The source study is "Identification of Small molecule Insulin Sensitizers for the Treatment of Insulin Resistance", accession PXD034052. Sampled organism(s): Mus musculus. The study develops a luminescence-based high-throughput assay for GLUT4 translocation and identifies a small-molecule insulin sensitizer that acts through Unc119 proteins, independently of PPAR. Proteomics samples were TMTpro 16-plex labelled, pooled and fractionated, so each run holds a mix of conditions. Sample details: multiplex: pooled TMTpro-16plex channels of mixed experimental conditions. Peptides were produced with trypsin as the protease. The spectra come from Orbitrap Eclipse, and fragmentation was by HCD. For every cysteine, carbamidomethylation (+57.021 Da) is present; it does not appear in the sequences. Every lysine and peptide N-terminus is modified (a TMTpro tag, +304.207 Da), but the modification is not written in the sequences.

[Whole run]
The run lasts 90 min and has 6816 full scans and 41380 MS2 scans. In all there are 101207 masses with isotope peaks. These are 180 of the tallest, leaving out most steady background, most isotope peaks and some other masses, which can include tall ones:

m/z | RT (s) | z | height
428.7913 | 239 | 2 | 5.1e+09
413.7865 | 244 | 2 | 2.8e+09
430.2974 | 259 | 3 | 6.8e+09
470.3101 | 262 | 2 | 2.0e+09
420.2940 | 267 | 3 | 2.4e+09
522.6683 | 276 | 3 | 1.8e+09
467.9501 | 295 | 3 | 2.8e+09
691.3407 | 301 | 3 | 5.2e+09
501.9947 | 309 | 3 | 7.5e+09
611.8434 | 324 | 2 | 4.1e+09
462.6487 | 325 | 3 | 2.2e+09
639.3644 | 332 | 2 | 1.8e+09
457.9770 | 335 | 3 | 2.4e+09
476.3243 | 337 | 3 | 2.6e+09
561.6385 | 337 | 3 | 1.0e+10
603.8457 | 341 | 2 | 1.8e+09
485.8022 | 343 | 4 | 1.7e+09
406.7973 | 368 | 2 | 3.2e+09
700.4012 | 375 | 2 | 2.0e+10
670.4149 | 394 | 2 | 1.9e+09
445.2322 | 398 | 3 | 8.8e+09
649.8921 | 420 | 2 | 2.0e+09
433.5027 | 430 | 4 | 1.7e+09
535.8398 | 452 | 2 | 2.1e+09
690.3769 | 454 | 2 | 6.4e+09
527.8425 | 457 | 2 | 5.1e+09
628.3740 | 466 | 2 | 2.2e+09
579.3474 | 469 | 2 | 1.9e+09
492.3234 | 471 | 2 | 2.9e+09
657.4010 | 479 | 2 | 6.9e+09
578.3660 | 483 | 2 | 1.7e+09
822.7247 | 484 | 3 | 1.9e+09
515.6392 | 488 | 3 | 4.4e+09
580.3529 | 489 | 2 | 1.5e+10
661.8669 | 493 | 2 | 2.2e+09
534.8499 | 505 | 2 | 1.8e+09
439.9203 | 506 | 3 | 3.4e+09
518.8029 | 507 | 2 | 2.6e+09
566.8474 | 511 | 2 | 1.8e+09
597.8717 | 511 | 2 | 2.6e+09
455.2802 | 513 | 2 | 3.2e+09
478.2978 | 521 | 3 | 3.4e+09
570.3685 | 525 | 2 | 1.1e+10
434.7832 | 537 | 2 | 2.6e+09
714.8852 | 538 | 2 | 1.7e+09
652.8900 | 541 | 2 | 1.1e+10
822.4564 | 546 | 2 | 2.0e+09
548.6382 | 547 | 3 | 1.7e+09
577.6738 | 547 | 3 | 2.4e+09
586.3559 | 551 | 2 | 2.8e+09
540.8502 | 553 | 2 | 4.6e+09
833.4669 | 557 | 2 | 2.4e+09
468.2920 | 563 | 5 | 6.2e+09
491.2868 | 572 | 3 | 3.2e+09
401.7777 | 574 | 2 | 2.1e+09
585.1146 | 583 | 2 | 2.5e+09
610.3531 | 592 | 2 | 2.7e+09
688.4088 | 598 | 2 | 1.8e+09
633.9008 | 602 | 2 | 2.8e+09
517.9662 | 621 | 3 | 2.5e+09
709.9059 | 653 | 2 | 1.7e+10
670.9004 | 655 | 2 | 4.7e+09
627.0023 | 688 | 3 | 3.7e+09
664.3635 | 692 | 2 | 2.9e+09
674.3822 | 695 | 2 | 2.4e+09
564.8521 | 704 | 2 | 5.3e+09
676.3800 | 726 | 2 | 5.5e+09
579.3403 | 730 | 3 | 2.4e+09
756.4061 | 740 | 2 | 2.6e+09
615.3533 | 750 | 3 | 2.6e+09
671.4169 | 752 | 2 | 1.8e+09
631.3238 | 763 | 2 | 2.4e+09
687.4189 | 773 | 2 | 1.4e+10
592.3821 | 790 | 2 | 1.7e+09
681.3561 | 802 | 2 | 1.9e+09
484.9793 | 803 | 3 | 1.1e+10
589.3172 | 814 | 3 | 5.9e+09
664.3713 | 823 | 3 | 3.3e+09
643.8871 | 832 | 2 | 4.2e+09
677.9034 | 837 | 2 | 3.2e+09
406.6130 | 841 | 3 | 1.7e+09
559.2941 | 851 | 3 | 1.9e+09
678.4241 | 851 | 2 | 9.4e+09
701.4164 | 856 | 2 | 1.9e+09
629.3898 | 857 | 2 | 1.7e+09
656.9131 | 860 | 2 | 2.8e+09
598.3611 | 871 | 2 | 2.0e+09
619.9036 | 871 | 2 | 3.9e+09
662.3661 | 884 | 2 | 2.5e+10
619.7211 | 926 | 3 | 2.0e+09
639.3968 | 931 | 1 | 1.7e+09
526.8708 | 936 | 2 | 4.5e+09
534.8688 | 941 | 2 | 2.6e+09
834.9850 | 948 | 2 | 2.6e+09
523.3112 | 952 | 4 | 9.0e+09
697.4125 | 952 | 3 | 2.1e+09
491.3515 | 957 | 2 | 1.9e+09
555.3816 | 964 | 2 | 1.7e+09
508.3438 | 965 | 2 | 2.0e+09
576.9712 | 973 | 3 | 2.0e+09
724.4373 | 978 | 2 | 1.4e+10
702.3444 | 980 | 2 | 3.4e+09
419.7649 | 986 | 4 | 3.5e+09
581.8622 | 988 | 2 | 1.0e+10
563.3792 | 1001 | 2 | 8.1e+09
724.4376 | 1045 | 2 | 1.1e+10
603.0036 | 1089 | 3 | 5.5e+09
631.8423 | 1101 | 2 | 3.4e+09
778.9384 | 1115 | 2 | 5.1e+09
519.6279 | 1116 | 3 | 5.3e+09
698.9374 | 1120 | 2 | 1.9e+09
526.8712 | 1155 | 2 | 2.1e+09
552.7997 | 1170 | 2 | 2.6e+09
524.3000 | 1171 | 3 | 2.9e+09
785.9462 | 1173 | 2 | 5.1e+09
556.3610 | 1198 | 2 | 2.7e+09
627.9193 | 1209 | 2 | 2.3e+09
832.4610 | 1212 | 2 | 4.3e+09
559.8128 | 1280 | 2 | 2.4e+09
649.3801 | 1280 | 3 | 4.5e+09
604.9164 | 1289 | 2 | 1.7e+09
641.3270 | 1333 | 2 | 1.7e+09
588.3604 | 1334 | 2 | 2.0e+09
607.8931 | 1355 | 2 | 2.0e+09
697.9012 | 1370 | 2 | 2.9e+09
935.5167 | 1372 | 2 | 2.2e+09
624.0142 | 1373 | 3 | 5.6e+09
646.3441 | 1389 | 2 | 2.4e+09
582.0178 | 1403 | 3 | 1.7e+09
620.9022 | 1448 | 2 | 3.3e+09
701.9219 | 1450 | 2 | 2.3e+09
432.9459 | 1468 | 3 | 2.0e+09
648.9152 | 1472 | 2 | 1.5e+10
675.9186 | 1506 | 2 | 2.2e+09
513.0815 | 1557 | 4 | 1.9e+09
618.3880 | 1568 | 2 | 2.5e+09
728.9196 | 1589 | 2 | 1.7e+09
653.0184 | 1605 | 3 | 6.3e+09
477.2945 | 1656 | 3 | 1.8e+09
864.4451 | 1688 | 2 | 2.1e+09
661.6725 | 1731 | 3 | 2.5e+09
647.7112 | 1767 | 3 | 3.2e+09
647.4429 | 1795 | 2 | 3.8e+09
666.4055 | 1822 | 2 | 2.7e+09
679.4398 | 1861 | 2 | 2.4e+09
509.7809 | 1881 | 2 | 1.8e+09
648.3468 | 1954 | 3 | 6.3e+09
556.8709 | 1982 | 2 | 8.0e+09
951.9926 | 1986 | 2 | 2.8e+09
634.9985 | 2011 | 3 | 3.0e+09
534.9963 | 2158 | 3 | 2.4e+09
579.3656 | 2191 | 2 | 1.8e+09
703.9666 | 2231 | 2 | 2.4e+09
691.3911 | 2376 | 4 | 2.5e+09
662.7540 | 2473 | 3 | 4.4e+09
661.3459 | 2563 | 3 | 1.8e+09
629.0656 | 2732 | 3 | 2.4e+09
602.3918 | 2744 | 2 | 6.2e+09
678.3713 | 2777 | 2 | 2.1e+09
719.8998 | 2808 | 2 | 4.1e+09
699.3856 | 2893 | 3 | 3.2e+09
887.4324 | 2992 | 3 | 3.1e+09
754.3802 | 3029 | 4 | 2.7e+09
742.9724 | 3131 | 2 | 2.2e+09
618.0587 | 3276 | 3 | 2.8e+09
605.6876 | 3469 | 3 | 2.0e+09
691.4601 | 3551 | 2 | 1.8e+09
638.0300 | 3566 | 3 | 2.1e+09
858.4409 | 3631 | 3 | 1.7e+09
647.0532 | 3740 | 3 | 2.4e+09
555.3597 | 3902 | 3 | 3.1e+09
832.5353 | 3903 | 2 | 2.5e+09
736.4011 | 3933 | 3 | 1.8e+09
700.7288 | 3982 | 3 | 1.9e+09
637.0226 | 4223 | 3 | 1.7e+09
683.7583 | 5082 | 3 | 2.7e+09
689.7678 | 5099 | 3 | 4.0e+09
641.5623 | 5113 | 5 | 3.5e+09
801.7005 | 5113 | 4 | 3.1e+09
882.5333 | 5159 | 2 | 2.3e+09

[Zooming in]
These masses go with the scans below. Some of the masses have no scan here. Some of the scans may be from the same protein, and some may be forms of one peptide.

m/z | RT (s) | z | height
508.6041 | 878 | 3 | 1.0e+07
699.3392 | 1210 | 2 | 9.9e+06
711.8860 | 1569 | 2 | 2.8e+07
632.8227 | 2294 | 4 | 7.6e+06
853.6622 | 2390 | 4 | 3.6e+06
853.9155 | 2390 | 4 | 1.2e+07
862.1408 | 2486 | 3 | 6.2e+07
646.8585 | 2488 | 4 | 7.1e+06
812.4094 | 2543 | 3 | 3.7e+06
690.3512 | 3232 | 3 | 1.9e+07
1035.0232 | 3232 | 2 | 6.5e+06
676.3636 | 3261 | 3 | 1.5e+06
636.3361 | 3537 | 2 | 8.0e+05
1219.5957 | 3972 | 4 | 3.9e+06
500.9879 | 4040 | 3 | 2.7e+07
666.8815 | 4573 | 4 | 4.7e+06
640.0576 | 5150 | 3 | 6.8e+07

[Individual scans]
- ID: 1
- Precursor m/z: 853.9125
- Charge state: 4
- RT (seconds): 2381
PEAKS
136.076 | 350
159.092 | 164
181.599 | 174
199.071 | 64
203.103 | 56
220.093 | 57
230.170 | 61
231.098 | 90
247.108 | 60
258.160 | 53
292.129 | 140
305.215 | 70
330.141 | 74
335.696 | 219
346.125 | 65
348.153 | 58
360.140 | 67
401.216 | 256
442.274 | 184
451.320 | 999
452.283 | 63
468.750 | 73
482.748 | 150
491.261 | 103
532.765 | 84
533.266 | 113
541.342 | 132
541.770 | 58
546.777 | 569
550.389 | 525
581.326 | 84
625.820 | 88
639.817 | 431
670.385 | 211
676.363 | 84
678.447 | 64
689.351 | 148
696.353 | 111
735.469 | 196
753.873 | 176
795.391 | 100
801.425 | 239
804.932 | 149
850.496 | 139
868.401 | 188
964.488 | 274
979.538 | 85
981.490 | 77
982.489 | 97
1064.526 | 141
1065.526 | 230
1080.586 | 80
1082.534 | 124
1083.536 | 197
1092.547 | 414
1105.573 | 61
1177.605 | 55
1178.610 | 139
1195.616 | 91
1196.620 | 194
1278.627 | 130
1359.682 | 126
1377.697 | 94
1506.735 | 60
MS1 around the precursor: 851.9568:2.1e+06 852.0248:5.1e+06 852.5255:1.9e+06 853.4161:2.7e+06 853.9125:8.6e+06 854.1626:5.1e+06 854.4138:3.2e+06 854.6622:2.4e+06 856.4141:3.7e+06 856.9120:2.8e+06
Assignment: HVEMYQWVETEESSEYTEDGQVK isolated at M+1 [0.99]
Matched peaks: immonium Y (136.076) | immonium W (159.092) | int(ET-CO) (203.103) | int(ET) (231.098) | int(YQ) (292.129) | cleaved tag (305.215) | b3²⁺ (335.696) | int(EES) (346.125) | int(ETE) (360.140) | b4²⁺ (401.216) | b1 (442.274) | y1 (451.320) | b5²⁺ (482.748) | b2 (541.342) | b6²⁺ (546.777) | y2 (550.389) | b7²⁺ (639.817) | b3 (670.385) | y3 (678.447) | b8²⁺ (689.351) | y4 (735.469) | b9²⁺ (753.873) | b10-H2O²⁺ (795.391) | b4 (801.425) | y5 (850.496) | b5 (964.488) | y6 (979.538) | y7 (1080.586) | b6 (1092.547) | b7 (1278.627) | b8-H2O (1359.682) | b8 (1377.697) | b9 (1506.735)

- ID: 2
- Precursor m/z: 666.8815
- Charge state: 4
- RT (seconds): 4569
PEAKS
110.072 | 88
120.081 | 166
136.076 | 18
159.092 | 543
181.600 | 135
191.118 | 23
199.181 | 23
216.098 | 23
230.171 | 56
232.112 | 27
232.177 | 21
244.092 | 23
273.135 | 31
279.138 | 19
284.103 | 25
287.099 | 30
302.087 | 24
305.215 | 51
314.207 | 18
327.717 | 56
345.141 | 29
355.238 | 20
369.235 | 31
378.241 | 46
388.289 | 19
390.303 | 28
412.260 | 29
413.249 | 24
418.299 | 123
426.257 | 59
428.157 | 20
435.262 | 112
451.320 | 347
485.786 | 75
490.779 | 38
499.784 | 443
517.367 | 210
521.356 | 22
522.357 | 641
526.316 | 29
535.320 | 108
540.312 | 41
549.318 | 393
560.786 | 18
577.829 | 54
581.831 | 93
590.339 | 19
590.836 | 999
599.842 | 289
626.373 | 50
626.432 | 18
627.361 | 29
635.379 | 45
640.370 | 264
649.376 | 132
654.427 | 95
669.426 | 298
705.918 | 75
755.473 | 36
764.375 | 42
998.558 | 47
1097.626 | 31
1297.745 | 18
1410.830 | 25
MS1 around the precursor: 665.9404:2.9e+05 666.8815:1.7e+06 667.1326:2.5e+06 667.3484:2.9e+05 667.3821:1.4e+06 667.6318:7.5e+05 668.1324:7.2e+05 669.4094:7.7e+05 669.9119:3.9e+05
Assignment: LVHTNEVTVLLGDNWFAK [0.99]
Matched peaks: immonium H (110.072) | immonium F (120.081) | immonium W (159.092) | int(TN) (216.098) | int(NE) (244.092) | int(GDN) (287.099) | cleaved tag (305.215) | int(TVL) (314.207) | b3²⁺ (327.717) | int(TNE) (345.141) | b4-H2O²⁺ (369.235) | b4²⁺ (378.241) | a1 (390.303) | b1 (418.299) | b5-H2O²⁺ (426.257) | b5²⁺ (435.262) | y1 (451.320) | b6-H2O²⁺ (490.779) | b6²⁺ (499.784) | b2 (517.367) | y2 (522.357) | b7-H2O²⁺ (540.312) | b7²⁺ (549.318) | b8-H2O²⁺ (590.836) | b8²⁺ (599.842) | a3 (626.432) | b9-H2O²⁺ (640.370) | b9²⁺ (649.376) | b3 (654.427) | y3 (669.426) | b10²⁺ (705.918) | b4 (755.473) | b6 (998.558) | b7 (1097.626) | b9 (1297.745) | b10 (1410.830)

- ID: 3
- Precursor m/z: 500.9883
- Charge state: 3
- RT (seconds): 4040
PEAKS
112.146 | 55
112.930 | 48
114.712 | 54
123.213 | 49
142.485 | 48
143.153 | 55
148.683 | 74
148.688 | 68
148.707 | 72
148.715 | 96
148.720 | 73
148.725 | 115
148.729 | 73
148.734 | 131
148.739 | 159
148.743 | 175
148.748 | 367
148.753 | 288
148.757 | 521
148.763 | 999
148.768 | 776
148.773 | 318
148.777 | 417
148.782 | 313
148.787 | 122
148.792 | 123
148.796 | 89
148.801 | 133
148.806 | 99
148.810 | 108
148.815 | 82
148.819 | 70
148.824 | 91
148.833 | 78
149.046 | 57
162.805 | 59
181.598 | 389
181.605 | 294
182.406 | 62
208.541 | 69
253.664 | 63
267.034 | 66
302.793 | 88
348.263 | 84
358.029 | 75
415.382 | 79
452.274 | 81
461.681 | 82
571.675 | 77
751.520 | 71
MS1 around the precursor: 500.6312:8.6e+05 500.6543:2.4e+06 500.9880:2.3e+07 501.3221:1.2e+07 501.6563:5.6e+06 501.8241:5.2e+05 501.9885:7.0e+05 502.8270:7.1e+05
Assignment: no peptide assigned

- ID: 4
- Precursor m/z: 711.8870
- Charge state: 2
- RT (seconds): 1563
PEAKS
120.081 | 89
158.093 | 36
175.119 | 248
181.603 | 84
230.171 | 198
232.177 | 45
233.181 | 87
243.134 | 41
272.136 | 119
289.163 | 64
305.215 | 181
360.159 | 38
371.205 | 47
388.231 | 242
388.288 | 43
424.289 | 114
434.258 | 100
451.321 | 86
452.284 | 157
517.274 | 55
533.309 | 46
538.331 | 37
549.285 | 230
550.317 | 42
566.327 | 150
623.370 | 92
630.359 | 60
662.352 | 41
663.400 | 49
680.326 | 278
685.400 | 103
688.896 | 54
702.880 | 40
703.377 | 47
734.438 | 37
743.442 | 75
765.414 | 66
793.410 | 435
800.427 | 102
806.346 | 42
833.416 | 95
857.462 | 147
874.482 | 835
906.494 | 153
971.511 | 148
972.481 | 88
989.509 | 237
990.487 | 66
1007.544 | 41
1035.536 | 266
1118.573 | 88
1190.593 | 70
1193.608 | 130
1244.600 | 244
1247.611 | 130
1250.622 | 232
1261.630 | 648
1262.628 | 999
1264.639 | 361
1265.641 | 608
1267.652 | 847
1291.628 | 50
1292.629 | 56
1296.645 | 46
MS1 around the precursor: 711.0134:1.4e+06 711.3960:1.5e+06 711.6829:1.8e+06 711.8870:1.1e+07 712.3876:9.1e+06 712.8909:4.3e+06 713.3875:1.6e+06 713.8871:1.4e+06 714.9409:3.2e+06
Assignment: EDMLLEVNR [0.99]
Matched peaks: y1-NH3 (158.093) | y1 (175.119) | y2-NH3 (272.136) | y2 (289.163) | cleaved tag (305.215) | int(DML) (360.159) | y3-NH3 (371.205) | y3 (388.231) | b1 (434.258) | y4 (517.274) | b2 (549.285) | y5 (630.359) | b3 (680.326) | prec-H2O²⁺ (702.880) | prec-NH3²⁺ (703.377) | y6 (743.442) | a4 (765.414) | b4 (793.410) | y7-NH3 (857.462) | y7 (874.482) | b5 (906.494) | y8-NH3 (972.481) | y8 (989.509) | a6 (1007.544) | b6 (1035.536)

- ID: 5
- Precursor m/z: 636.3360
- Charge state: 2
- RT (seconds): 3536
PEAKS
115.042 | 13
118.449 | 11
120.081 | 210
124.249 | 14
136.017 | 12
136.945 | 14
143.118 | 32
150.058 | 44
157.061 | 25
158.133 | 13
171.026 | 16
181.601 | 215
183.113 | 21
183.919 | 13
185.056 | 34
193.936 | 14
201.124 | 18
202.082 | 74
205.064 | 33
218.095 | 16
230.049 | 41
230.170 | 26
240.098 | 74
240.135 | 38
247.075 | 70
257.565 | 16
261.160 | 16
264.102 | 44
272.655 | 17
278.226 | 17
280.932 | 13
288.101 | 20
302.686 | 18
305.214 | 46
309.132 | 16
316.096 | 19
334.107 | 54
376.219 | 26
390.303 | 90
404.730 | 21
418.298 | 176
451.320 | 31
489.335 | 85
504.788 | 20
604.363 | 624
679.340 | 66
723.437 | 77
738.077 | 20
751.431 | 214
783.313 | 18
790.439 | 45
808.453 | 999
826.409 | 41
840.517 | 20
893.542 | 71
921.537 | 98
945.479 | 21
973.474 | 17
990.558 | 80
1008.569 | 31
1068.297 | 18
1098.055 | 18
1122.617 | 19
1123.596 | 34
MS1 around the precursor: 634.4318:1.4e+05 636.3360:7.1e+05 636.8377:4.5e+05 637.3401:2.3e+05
Assignment: IADFGLSNM [0.99]
Matched peaks: immonium F (120.081) | y1 (150.058) | int(LS-H2O) (183.113) | int(LS) (201.124) | int(SN) (202.082) | y2-NH3 (247.075) | y2 (264.102) | cleaved tag (305.214) | y3-NH3 (334.107) | a1 (390.303) | b1 (418.298) | b2 (489.335) | b3 (604.363) | a4 (723.437) | b4 (751.431) | b5-H2O (790.439) | b5 (808.453) | a6 (893.542) | b6 (921.537) | b7-H2O (990.558) | b7 (1008.569) | b8 (1122.617)

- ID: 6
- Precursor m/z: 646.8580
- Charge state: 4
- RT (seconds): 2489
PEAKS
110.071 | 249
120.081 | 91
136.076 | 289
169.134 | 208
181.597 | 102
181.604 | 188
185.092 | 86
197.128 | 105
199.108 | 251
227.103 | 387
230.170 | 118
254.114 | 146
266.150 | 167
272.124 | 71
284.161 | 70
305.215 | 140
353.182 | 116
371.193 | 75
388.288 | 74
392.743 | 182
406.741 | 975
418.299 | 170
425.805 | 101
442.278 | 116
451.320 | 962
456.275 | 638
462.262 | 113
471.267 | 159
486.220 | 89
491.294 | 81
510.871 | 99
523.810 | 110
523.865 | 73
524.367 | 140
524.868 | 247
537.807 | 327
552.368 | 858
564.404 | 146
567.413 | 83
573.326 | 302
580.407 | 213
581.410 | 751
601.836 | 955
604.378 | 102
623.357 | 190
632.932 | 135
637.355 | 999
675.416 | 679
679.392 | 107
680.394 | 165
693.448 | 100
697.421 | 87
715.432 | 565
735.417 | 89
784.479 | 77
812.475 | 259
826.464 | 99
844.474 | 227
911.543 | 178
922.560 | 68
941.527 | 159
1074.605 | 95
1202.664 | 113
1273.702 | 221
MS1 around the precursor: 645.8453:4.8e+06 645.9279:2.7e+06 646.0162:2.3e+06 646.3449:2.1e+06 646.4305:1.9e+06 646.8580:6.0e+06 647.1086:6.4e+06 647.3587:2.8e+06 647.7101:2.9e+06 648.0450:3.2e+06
Assignment: LWAHVYAGAPVSSPEYTK [0.99]
Matched peaks: immonium H (110.071) | immonium Y (136.076) | int(PV-CO) (169.134) | int(SP) (185.092) | int(PV) (197.128) | int(PE-CO) (199.108) | int(PE) (227.103) | int(SSP-H2O) (254.114) | int(PVS-H2O) (266.150) | int(SSP) (272.124) | int(PVS) (284.161) | cleaved tag (305.215) | int(PVSS) (371.193) | b4²⁺ (406.741) | b1 (418.299) | y1 (451.320) | b5²⁺ (456.275) | y5-H2O²⁺ (462.262) | y5²⁺ (471.267) | b6²⁺ (537.807) | y2 (552.368) | b7²⁺ (573.326) | b8²⁺ (601.836) | b2 (604.378) | b9²⁺ (637.355) | b3 (675.416) | y3-H2O (697.421) | y3 (715.432) | b11²⁺ (735.417) | a4 (784.479) | b4 (812.475) | y4-H2O (826.464) | y4 (844.474) | b5 (911.543) | y5 (941.527) | b6 (1074.605) | b8 (1202.664) | b9 (1273.702)

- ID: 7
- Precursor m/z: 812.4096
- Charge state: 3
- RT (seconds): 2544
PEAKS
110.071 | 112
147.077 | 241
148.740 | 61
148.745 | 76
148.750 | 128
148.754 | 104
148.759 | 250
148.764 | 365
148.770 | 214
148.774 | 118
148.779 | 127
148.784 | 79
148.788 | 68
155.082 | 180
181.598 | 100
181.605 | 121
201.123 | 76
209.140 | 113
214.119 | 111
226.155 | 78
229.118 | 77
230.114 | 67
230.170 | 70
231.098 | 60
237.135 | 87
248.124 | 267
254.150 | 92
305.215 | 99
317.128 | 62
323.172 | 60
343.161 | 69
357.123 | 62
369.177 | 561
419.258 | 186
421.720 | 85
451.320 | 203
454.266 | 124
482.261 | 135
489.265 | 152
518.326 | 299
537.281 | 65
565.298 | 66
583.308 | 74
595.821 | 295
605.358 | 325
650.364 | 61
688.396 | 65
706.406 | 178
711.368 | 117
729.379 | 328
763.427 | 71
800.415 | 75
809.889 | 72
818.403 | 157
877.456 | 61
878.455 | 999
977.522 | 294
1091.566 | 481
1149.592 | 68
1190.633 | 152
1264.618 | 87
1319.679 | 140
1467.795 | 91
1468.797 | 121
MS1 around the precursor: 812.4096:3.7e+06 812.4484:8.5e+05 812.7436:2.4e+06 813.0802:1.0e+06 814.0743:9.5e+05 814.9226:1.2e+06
Assignment: NVSTGDVNVEMNAAPGVDLTQ [0.99]
Matched peaks: y1 (147.077) | int(PG) (155.082) | int(VE-CO) (201.123) | int(VN) (214.119) | int(VE) (229.118) | y2-H2O (230.114) | y2-NH3 (231.098) | y2 (248.124) | int(PGV) (254.150) | cleaved tag (305.215) | int(MNA) (317.128) | int(NVE) (343.161) | int(PGVD) (369.177) | b1 (419.258) | int(PGVDL) (482.261) | b2 (518.326) | int(PGVDLT) (583.308) | b3 (605.358) | b4-H2O (688.396) | b4 (706.406) | y7-H2O (711.368) | y7 (729.379) | b5 (763.427) | y8 (800.415) | b6 (878.455) | b7 (977.522) | b8 (1091.566) | b9 (1190.633) | b10 (1319.679)

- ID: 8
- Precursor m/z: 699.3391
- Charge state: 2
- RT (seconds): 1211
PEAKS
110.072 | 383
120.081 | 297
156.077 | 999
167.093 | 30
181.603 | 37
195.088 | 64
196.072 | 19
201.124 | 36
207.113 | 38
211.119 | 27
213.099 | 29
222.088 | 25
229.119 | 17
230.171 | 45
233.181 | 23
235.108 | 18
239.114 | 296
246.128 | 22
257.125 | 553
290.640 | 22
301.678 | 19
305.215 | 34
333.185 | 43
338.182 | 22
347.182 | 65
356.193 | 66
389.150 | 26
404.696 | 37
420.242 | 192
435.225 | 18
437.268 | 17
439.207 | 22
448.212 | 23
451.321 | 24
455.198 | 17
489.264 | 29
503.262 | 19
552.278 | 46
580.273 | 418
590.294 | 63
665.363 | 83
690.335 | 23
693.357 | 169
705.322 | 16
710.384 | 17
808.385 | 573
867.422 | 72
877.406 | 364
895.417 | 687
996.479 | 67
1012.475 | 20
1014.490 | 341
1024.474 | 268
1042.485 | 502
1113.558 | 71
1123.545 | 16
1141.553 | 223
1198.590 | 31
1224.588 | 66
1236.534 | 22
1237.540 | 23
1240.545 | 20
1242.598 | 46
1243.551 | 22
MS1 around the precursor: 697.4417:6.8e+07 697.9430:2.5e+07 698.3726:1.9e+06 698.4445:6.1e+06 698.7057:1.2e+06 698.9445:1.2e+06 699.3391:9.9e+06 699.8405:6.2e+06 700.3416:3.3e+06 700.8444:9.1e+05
Assignment: DCIDSFVTH [0.99]
Matched peaks: immonium H (110.072) | immonium F (120.081) | y1 (156.077) | int(VT) (201.124) | int(SF-CO) (207.113) | int(ID) (229.119) | int(SF) (235.108) | y2-H2O (239.114) | y2 (257.125) | cleaved tag (305.215) | y3-H2O (338.182) | y3 (356.193) | int(CID) (389.150) | b1 (420.242) | int(SFVT) (435.225) | y4 (503.262) | a2 (552.278) | b2 (580.273) | y5 (590.294) | a3 (665.363) | prec-H2O²⁺ (690.335) | b3 (693.357) | y6 (705.322) | b4 (808.385) | a5 (867.422) | b5-H2O (877.406) | b5 (895.417) | a6 (1014.490) | b6-H2O (1024.474) | b6 (1042.485) | a7 (1113.558) | b7-H2O (1123.545) | b7 (1141.553) | b8-H2O (1224.588) | b8 (1242.598)

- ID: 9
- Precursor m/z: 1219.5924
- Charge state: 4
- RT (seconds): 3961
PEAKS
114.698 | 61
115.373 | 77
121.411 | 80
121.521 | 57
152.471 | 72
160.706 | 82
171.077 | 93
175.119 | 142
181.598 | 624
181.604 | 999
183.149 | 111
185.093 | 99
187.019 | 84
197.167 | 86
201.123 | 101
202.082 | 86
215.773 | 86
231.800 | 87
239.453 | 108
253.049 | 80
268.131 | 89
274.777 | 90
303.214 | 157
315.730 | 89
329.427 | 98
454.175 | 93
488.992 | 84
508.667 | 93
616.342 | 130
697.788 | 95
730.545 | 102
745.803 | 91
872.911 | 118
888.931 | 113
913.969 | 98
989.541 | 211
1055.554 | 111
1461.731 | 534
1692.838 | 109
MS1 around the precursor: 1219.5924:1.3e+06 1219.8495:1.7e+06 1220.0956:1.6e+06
Assignment: no reliable match

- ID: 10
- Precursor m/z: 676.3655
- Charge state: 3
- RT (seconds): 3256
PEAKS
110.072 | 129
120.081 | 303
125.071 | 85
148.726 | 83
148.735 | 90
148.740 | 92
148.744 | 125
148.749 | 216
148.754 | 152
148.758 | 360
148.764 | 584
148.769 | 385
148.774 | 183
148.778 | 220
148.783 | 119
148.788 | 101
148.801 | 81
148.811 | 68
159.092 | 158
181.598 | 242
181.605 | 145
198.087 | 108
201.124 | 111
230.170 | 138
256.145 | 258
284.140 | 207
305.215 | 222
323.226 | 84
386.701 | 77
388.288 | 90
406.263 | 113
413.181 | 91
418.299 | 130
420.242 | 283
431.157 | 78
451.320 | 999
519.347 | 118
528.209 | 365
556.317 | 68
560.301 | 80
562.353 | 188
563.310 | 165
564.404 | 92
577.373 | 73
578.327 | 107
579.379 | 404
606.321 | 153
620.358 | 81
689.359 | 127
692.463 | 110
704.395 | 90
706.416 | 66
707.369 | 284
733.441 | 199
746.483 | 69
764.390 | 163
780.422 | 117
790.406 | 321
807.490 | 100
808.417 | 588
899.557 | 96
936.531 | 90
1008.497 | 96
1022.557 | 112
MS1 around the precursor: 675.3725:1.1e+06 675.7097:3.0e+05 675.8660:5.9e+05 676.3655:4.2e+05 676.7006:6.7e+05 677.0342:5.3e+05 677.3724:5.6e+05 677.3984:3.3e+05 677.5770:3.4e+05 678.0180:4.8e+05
Assignment: DWTTPWEDLQK [0.99]
Matched peaks: immonium W (159.092) | cleaved tag (305.215) | int(PWE) (413.181) | b1 (420.242) | int(WED) (431.157) | y1 (451.320) | int(PWED) (528.209) | y2-NH3 (562.353) | a2 (578.327) | y2 (579.379) | b2 (606.321) | b3-H2O (689.359) | y3 (692.463) | b3 (707.369) | a4 (780.422) | b4-H2O (790.406) | y4 (807.490) | b4 (808.417) | y5 (936.531)

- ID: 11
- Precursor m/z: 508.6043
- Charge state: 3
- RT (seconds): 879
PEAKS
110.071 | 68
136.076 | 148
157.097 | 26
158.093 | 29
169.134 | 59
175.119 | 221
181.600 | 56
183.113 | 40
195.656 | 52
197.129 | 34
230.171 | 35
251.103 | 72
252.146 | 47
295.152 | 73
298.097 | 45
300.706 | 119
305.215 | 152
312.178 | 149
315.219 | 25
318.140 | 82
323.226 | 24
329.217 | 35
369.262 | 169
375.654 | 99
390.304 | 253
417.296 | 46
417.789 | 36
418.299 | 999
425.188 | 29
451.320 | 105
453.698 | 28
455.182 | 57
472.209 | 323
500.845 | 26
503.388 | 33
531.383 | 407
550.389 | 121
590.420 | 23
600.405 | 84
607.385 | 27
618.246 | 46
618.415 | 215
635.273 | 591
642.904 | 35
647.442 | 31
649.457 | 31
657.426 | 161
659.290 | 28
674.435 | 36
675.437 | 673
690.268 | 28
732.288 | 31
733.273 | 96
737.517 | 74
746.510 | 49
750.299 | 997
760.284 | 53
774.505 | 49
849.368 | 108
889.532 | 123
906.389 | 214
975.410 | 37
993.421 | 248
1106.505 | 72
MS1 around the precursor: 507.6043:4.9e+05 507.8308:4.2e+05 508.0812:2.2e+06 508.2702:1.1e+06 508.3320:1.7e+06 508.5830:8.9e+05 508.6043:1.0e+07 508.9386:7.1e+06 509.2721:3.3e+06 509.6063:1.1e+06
Assignment: ILSGVDYCHR [0.99]
Matched peaks: immonium H (110.071) | immonium Y (136.076) | int(GV) (157.097) | y1-NH3 (158.093) | y1 (175.119) | y2-NH3 (295.152) | int(CH) (298.097) | cleaved tag (305.215) | y2 (312.178) | y4²⁺ (318.140) | y5²⁺ (375.654) | a1 (390.304) | b1 (418.299) | y6²⁺ (425.188) | y7²⁺ (453.698) | y3-NH3 (455.182) | y3 (472.209) | a2 (503.388) | b2 (531.383) | a3 (590.420) | b3-H2O (600.405) | y4-NH3 (618.246) | b3 (618.415) | y4 (635.273) | a4 (647.442) | b4-H2O (657.426) | b4 (675.437) | y5-H2O (732.288) | y5-NH3 (733.273) | a5 (746.510) | y5 (750.299) | b5 (774.505) | y6 (849.368) | b6 (889.532) | y7 (906.389) | y8-H2O (975.410) | y8 (993.421) | y9 (1106.505)

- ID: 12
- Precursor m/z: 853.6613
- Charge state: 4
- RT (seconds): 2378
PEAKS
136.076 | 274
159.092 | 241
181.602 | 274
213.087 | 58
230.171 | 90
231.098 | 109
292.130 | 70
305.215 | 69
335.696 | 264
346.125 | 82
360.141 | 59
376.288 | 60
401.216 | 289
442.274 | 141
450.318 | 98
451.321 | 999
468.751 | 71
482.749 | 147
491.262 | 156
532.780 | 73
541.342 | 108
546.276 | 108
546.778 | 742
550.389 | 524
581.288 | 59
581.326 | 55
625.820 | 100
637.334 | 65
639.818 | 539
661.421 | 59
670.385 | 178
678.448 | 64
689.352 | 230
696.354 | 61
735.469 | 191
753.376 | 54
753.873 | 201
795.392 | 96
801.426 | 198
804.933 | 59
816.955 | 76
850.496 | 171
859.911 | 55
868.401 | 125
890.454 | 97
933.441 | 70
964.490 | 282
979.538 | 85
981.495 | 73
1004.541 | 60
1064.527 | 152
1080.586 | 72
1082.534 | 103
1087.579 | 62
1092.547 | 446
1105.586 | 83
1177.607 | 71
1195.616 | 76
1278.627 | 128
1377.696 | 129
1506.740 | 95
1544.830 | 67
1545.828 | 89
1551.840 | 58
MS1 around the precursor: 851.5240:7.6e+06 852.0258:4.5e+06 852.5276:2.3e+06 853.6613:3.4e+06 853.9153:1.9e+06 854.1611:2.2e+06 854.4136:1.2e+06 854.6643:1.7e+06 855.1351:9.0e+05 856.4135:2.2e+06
Assignment: HVEMYQWVETEESSEYTEDGQVK [0.99]
Matched peaks: immonium Y (136.076) | immonium W (159.092) | int(ET-H2O) (213.087) | int(ET) (231.098) | int(YQ) (292.130) | cleaved tag (305.215) | b3²⁺ (335.696) | int(EES) (346.125) | int(ETE) (360.141) | b4²⁺ (401.216) | b1 (442.274) | y1 (451.321) | b5²⁺ (482.749) | b2 (541.342) | b6²⁺ (546.778) | y2 (550.389) | b7²⁺ (639.818) | y3-NH3 (661.421) | b3 (670.385) | y3 (678.448) | b8²⁺ (689.352) | y4 (735.469) | b9²⁺ (753.873) | b10-H2O²⁺ (795.392) | b4 (801.426) | y5 (850.496) | b11-H2O²⁺ (859.911) | b12²⁺ (933.441) | b5 (964.490) | y6 (979.538) | y7 (1080.586) | b6 (1092.547) | b7 (1278.627) | b8 (1377.696) | b9 (1506.740)

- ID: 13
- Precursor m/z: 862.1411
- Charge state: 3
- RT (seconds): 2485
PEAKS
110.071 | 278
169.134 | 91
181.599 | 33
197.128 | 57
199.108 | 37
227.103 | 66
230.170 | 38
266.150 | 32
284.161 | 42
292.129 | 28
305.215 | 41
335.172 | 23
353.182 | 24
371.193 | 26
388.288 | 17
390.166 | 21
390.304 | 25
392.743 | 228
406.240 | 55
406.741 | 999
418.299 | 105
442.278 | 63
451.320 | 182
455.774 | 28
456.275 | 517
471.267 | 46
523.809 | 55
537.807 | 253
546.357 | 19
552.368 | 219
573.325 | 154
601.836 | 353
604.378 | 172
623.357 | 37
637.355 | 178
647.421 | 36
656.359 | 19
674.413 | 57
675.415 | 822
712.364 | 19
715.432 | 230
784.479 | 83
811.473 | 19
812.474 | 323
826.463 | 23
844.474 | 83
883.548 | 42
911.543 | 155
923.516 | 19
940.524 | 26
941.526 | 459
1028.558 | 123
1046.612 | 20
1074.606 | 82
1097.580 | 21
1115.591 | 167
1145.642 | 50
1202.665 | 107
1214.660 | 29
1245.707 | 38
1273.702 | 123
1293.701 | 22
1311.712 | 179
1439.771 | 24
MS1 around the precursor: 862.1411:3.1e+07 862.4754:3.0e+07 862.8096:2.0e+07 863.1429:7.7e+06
Same neutral mass as scan 6, at another charge and at about the same time. Shared peaks include that scan's b9, b9²⁺, y1, y2, y3, y4, y5 and y5²⁺.
Assignment: LWAHVYAGAPVSSPEYTK [0.99]
Matched peaks: immonium H (110.071) | int(PV-CO) (169.134) | int(PV) (197.128) | int(PE-CO) (199.108) | int(PE) (227.103) | int(PVS-H2O) (266.150) | int(PVS) (284.161) | int(YAG) (292.129) | cleaved tag (305.215) | int(PVSS) (371.193) | int(PEY) (390.166) | a1 (390.304) | b4²⁺ (406.741) | b1 (418.299) | y1 (451.320) | b5²⁺ (456.275) | y5²⁺ (471.267) | b6²⁺ (537.807) | y2 (552.368) | b7²⁺ (573.325) | b8²⁺ (601.836) | b2 (604.378) | b9²⁺ (637.355) | a3 (647.421) | y9²⁺ (656.359) | b3 (675.415) | y3 (715.432) | a4 (784.479) | b4 (812.474) | y4-H2O (826.463) | y4 (844.474) | a5 (883.548) | b5 (911.543) | y5-H2O (923.516) | y5 (941.526) | y6 (1028.558) | a6 (1046.612) | b6 (1074.606) | y7-H2O (1097.580) | y7 (1115.591) | b7 (1145.642) | b8 (1202.665) | y8 (1214.660) | a9 (1245.707) | b9 (1273.702) | y9-H2O (1293.701) | y9 (1311.712) | y11 (1439.771)

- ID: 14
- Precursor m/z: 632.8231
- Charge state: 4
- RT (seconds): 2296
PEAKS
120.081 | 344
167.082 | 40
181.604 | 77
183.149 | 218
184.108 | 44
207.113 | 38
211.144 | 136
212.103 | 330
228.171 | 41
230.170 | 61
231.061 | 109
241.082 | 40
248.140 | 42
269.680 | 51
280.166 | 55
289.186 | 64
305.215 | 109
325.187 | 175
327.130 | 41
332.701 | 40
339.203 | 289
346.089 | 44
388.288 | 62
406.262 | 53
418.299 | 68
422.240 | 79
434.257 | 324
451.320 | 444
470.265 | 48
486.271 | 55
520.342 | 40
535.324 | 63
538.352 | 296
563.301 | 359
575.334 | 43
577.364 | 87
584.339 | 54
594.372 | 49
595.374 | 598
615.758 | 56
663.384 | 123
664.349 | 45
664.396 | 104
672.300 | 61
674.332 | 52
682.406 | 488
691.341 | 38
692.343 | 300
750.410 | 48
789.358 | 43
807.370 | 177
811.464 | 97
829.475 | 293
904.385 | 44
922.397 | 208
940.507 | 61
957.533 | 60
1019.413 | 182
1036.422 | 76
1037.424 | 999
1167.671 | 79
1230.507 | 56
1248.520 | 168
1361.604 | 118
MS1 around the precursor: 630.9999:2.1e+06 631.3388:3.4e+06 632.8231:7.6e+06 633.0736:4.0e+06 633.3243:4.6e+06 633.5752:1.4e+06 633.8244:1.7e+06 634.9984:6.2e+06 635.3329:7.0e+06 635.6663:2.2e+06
Assignment: EEEDDDPNLPIQFSGSK [0.99]
Matched peaks: immonium F (120.081) | int(LP-CO) (183.149) | int(PN-CO) (184.108) | int(LP) (211.144) | int(PN) (212.103) | int(DD) (231.061) | y2²⁺ (269.680) | y3-H2O²⁺ (289.186) | cleaved tag (305.215) | int(PNL) (325.187) | int(DPN) (327.130) | y4-H2O²⁺ (332.701) | int(PIQ) (339.203) | int(DDD) (346.089) | a1 (406.262) | int(PNLP) (422.240) | b1 (434.257) | y1 (451.320) | y6-H2O²⁺ (470.265) | int(PIQF) (486.271) | y2-H2O (520.342) | int(PNLPI) (535.324) | y2 (538.352) | b2 (563.301) | y8-H2O²⁺ (575.334) | y3-H2O (577.364) | y8²⁺ (584.339) | y3 (595.374) | int(PNLPIQ) (663.384) | a3 (664.349) | y4-H2O (664.396) | b3-H2O (674.332) | y4 (682.406) | b3 (692.343) | b4-H2O (789.358) | b4 (807.370) | y5-H2O (811.464) | y5 (829.475) | b5-H2O (904.385) | b5 (922.397) | y6-NH3 (940.507) | y6 (957.533) | b6-H2O (1019.413) | b6 (1037.424) | y8 (1167.671) | b8-H2O (1230.507) | b8 (1248.520) | b9 (1361.604)

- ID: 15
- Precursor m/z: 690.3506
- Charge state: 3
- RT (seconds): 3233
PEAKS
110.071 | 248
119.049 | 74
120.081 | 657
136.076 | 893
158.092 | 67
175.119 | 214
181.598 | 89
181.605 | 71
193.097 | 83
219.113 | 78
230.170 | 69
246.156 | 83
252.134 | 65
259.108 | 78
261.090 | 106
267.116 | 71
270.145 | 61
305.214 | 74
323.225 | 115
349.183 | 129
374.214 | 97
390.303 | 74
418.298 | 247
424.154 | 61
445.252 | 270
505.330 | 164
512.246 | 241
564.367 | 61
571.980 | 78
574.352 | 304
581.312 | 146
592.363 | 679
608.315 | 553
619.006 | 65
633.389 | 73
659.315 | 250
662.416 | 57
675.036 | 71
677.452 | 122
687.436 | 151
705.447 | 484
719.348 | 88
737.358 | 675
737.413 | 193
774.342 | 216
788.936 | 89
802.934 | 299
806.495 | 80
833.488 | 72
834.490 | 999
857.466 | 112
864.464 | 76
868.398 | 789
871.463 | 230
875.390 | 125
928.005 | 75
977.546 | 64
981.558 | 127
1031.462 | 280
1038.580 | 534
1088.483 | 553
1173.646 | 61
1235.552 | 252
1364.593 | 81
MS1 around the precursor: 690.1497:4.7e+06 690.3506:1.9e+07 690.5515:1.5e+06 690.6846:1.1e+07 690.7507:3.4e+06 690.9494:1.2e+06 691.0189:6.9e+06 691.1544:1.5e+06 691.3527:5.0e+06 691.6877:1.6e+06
Assignment: ISSIEFGYMEYAQAR [0.99]
Matched peaks: immonium F (120.081) | immonium Y (136.076) | y1-NH3 (158.092) | y1 (175.119) | y2 (246.156) | int(ME) (261.090) | cleaved tag (305.214) | y3 (374.214) | a1 (390.303) | b1 (418.298) | int(YME) (424.154) | y4 (445.252) | b2 (505.330) | a3 (564.367) | b3-H2O (574.352) | b3 (592.363) | y5 (608.315) | a4 (677.452) | b4-H2O (687.436) | b4 (705.447) | y6-H2O (719.348) | y6 (737.358) | y13-NH3²⁺ (774.342) | a5 (806.495) | b5 (834.490) | y7 (868.398) | b6 (981.558) | y8 (1031.462) | b7 (1038.580) | y9 (1088.483) | y10 (1235.552) | y11 (1364.593)

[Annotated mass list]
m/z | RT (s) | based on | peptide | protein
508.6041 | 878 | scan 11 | ILSGVDYCHR | Prkaa1
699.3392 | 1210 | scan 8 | DCIDSFVTH | Naa35
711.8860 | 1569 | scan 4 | EDMLLEVNR | Chka
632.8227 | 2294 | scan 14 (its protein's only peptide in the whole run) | EEEDDDPNLPIQFSGSK | Uqcc4 (rests on one peptide)
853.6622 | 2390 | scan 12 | HVEMYQWVETEESSEYTEDGQVK | Tmem43
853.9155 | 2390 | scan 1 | HVEMYQWVETEESSEYTEDGQVK isolated at M+1 | Tmem43
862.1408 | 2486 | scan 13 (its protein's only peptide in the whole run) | LWAHVYAGAPVSSPEYTK | Ube2k (rests on one peptide)
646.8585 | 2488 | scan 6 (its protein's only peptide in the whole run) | LWAHVYAGAPVSSPEYTK | Ube2k (rests on one peptide)
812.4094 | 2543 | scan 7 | NVSTGDVNVEMNAAPGVDLTQ | KRT10 of Homo sapiens (or a close relative), a contaminant
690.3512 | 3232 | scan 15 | ISSIEFGYMEYAQAR | Chka
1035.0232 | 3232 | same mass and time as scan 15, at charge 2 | ISSIEFGYMEYAQAR | Chka
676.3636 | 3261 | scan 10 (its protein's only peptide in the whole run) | DWTTPWEDLQK | Angel2 (rests on one peptide)
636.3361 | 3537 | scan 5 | IADFGLSNM | Prkaa1 (or a close relative)
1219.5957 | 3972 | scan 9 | no label | -
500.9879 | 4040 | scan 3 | no label | -
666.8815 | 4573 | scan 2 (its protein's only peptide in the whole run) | LVHTNEVTVLLGDNWFAK | Uri1 (rests on one peptide)
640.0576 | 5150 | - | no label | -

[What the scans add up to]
- Scans 4 and 15: 2 peptides of Choline kinase alpha (Chka, O54804). These scans cover residues 399-407 and 426-440 of its 453 residues.
- Scans 5 and 11: 2 peptides of 5'-AMP-activated protein kinase catalytic subunit alpha-1 (Prkaa1, Q5EG47). These scans cover residues 134-143 and 166-174 of its 559 residues. 1 of the peptides could also come from a close relative.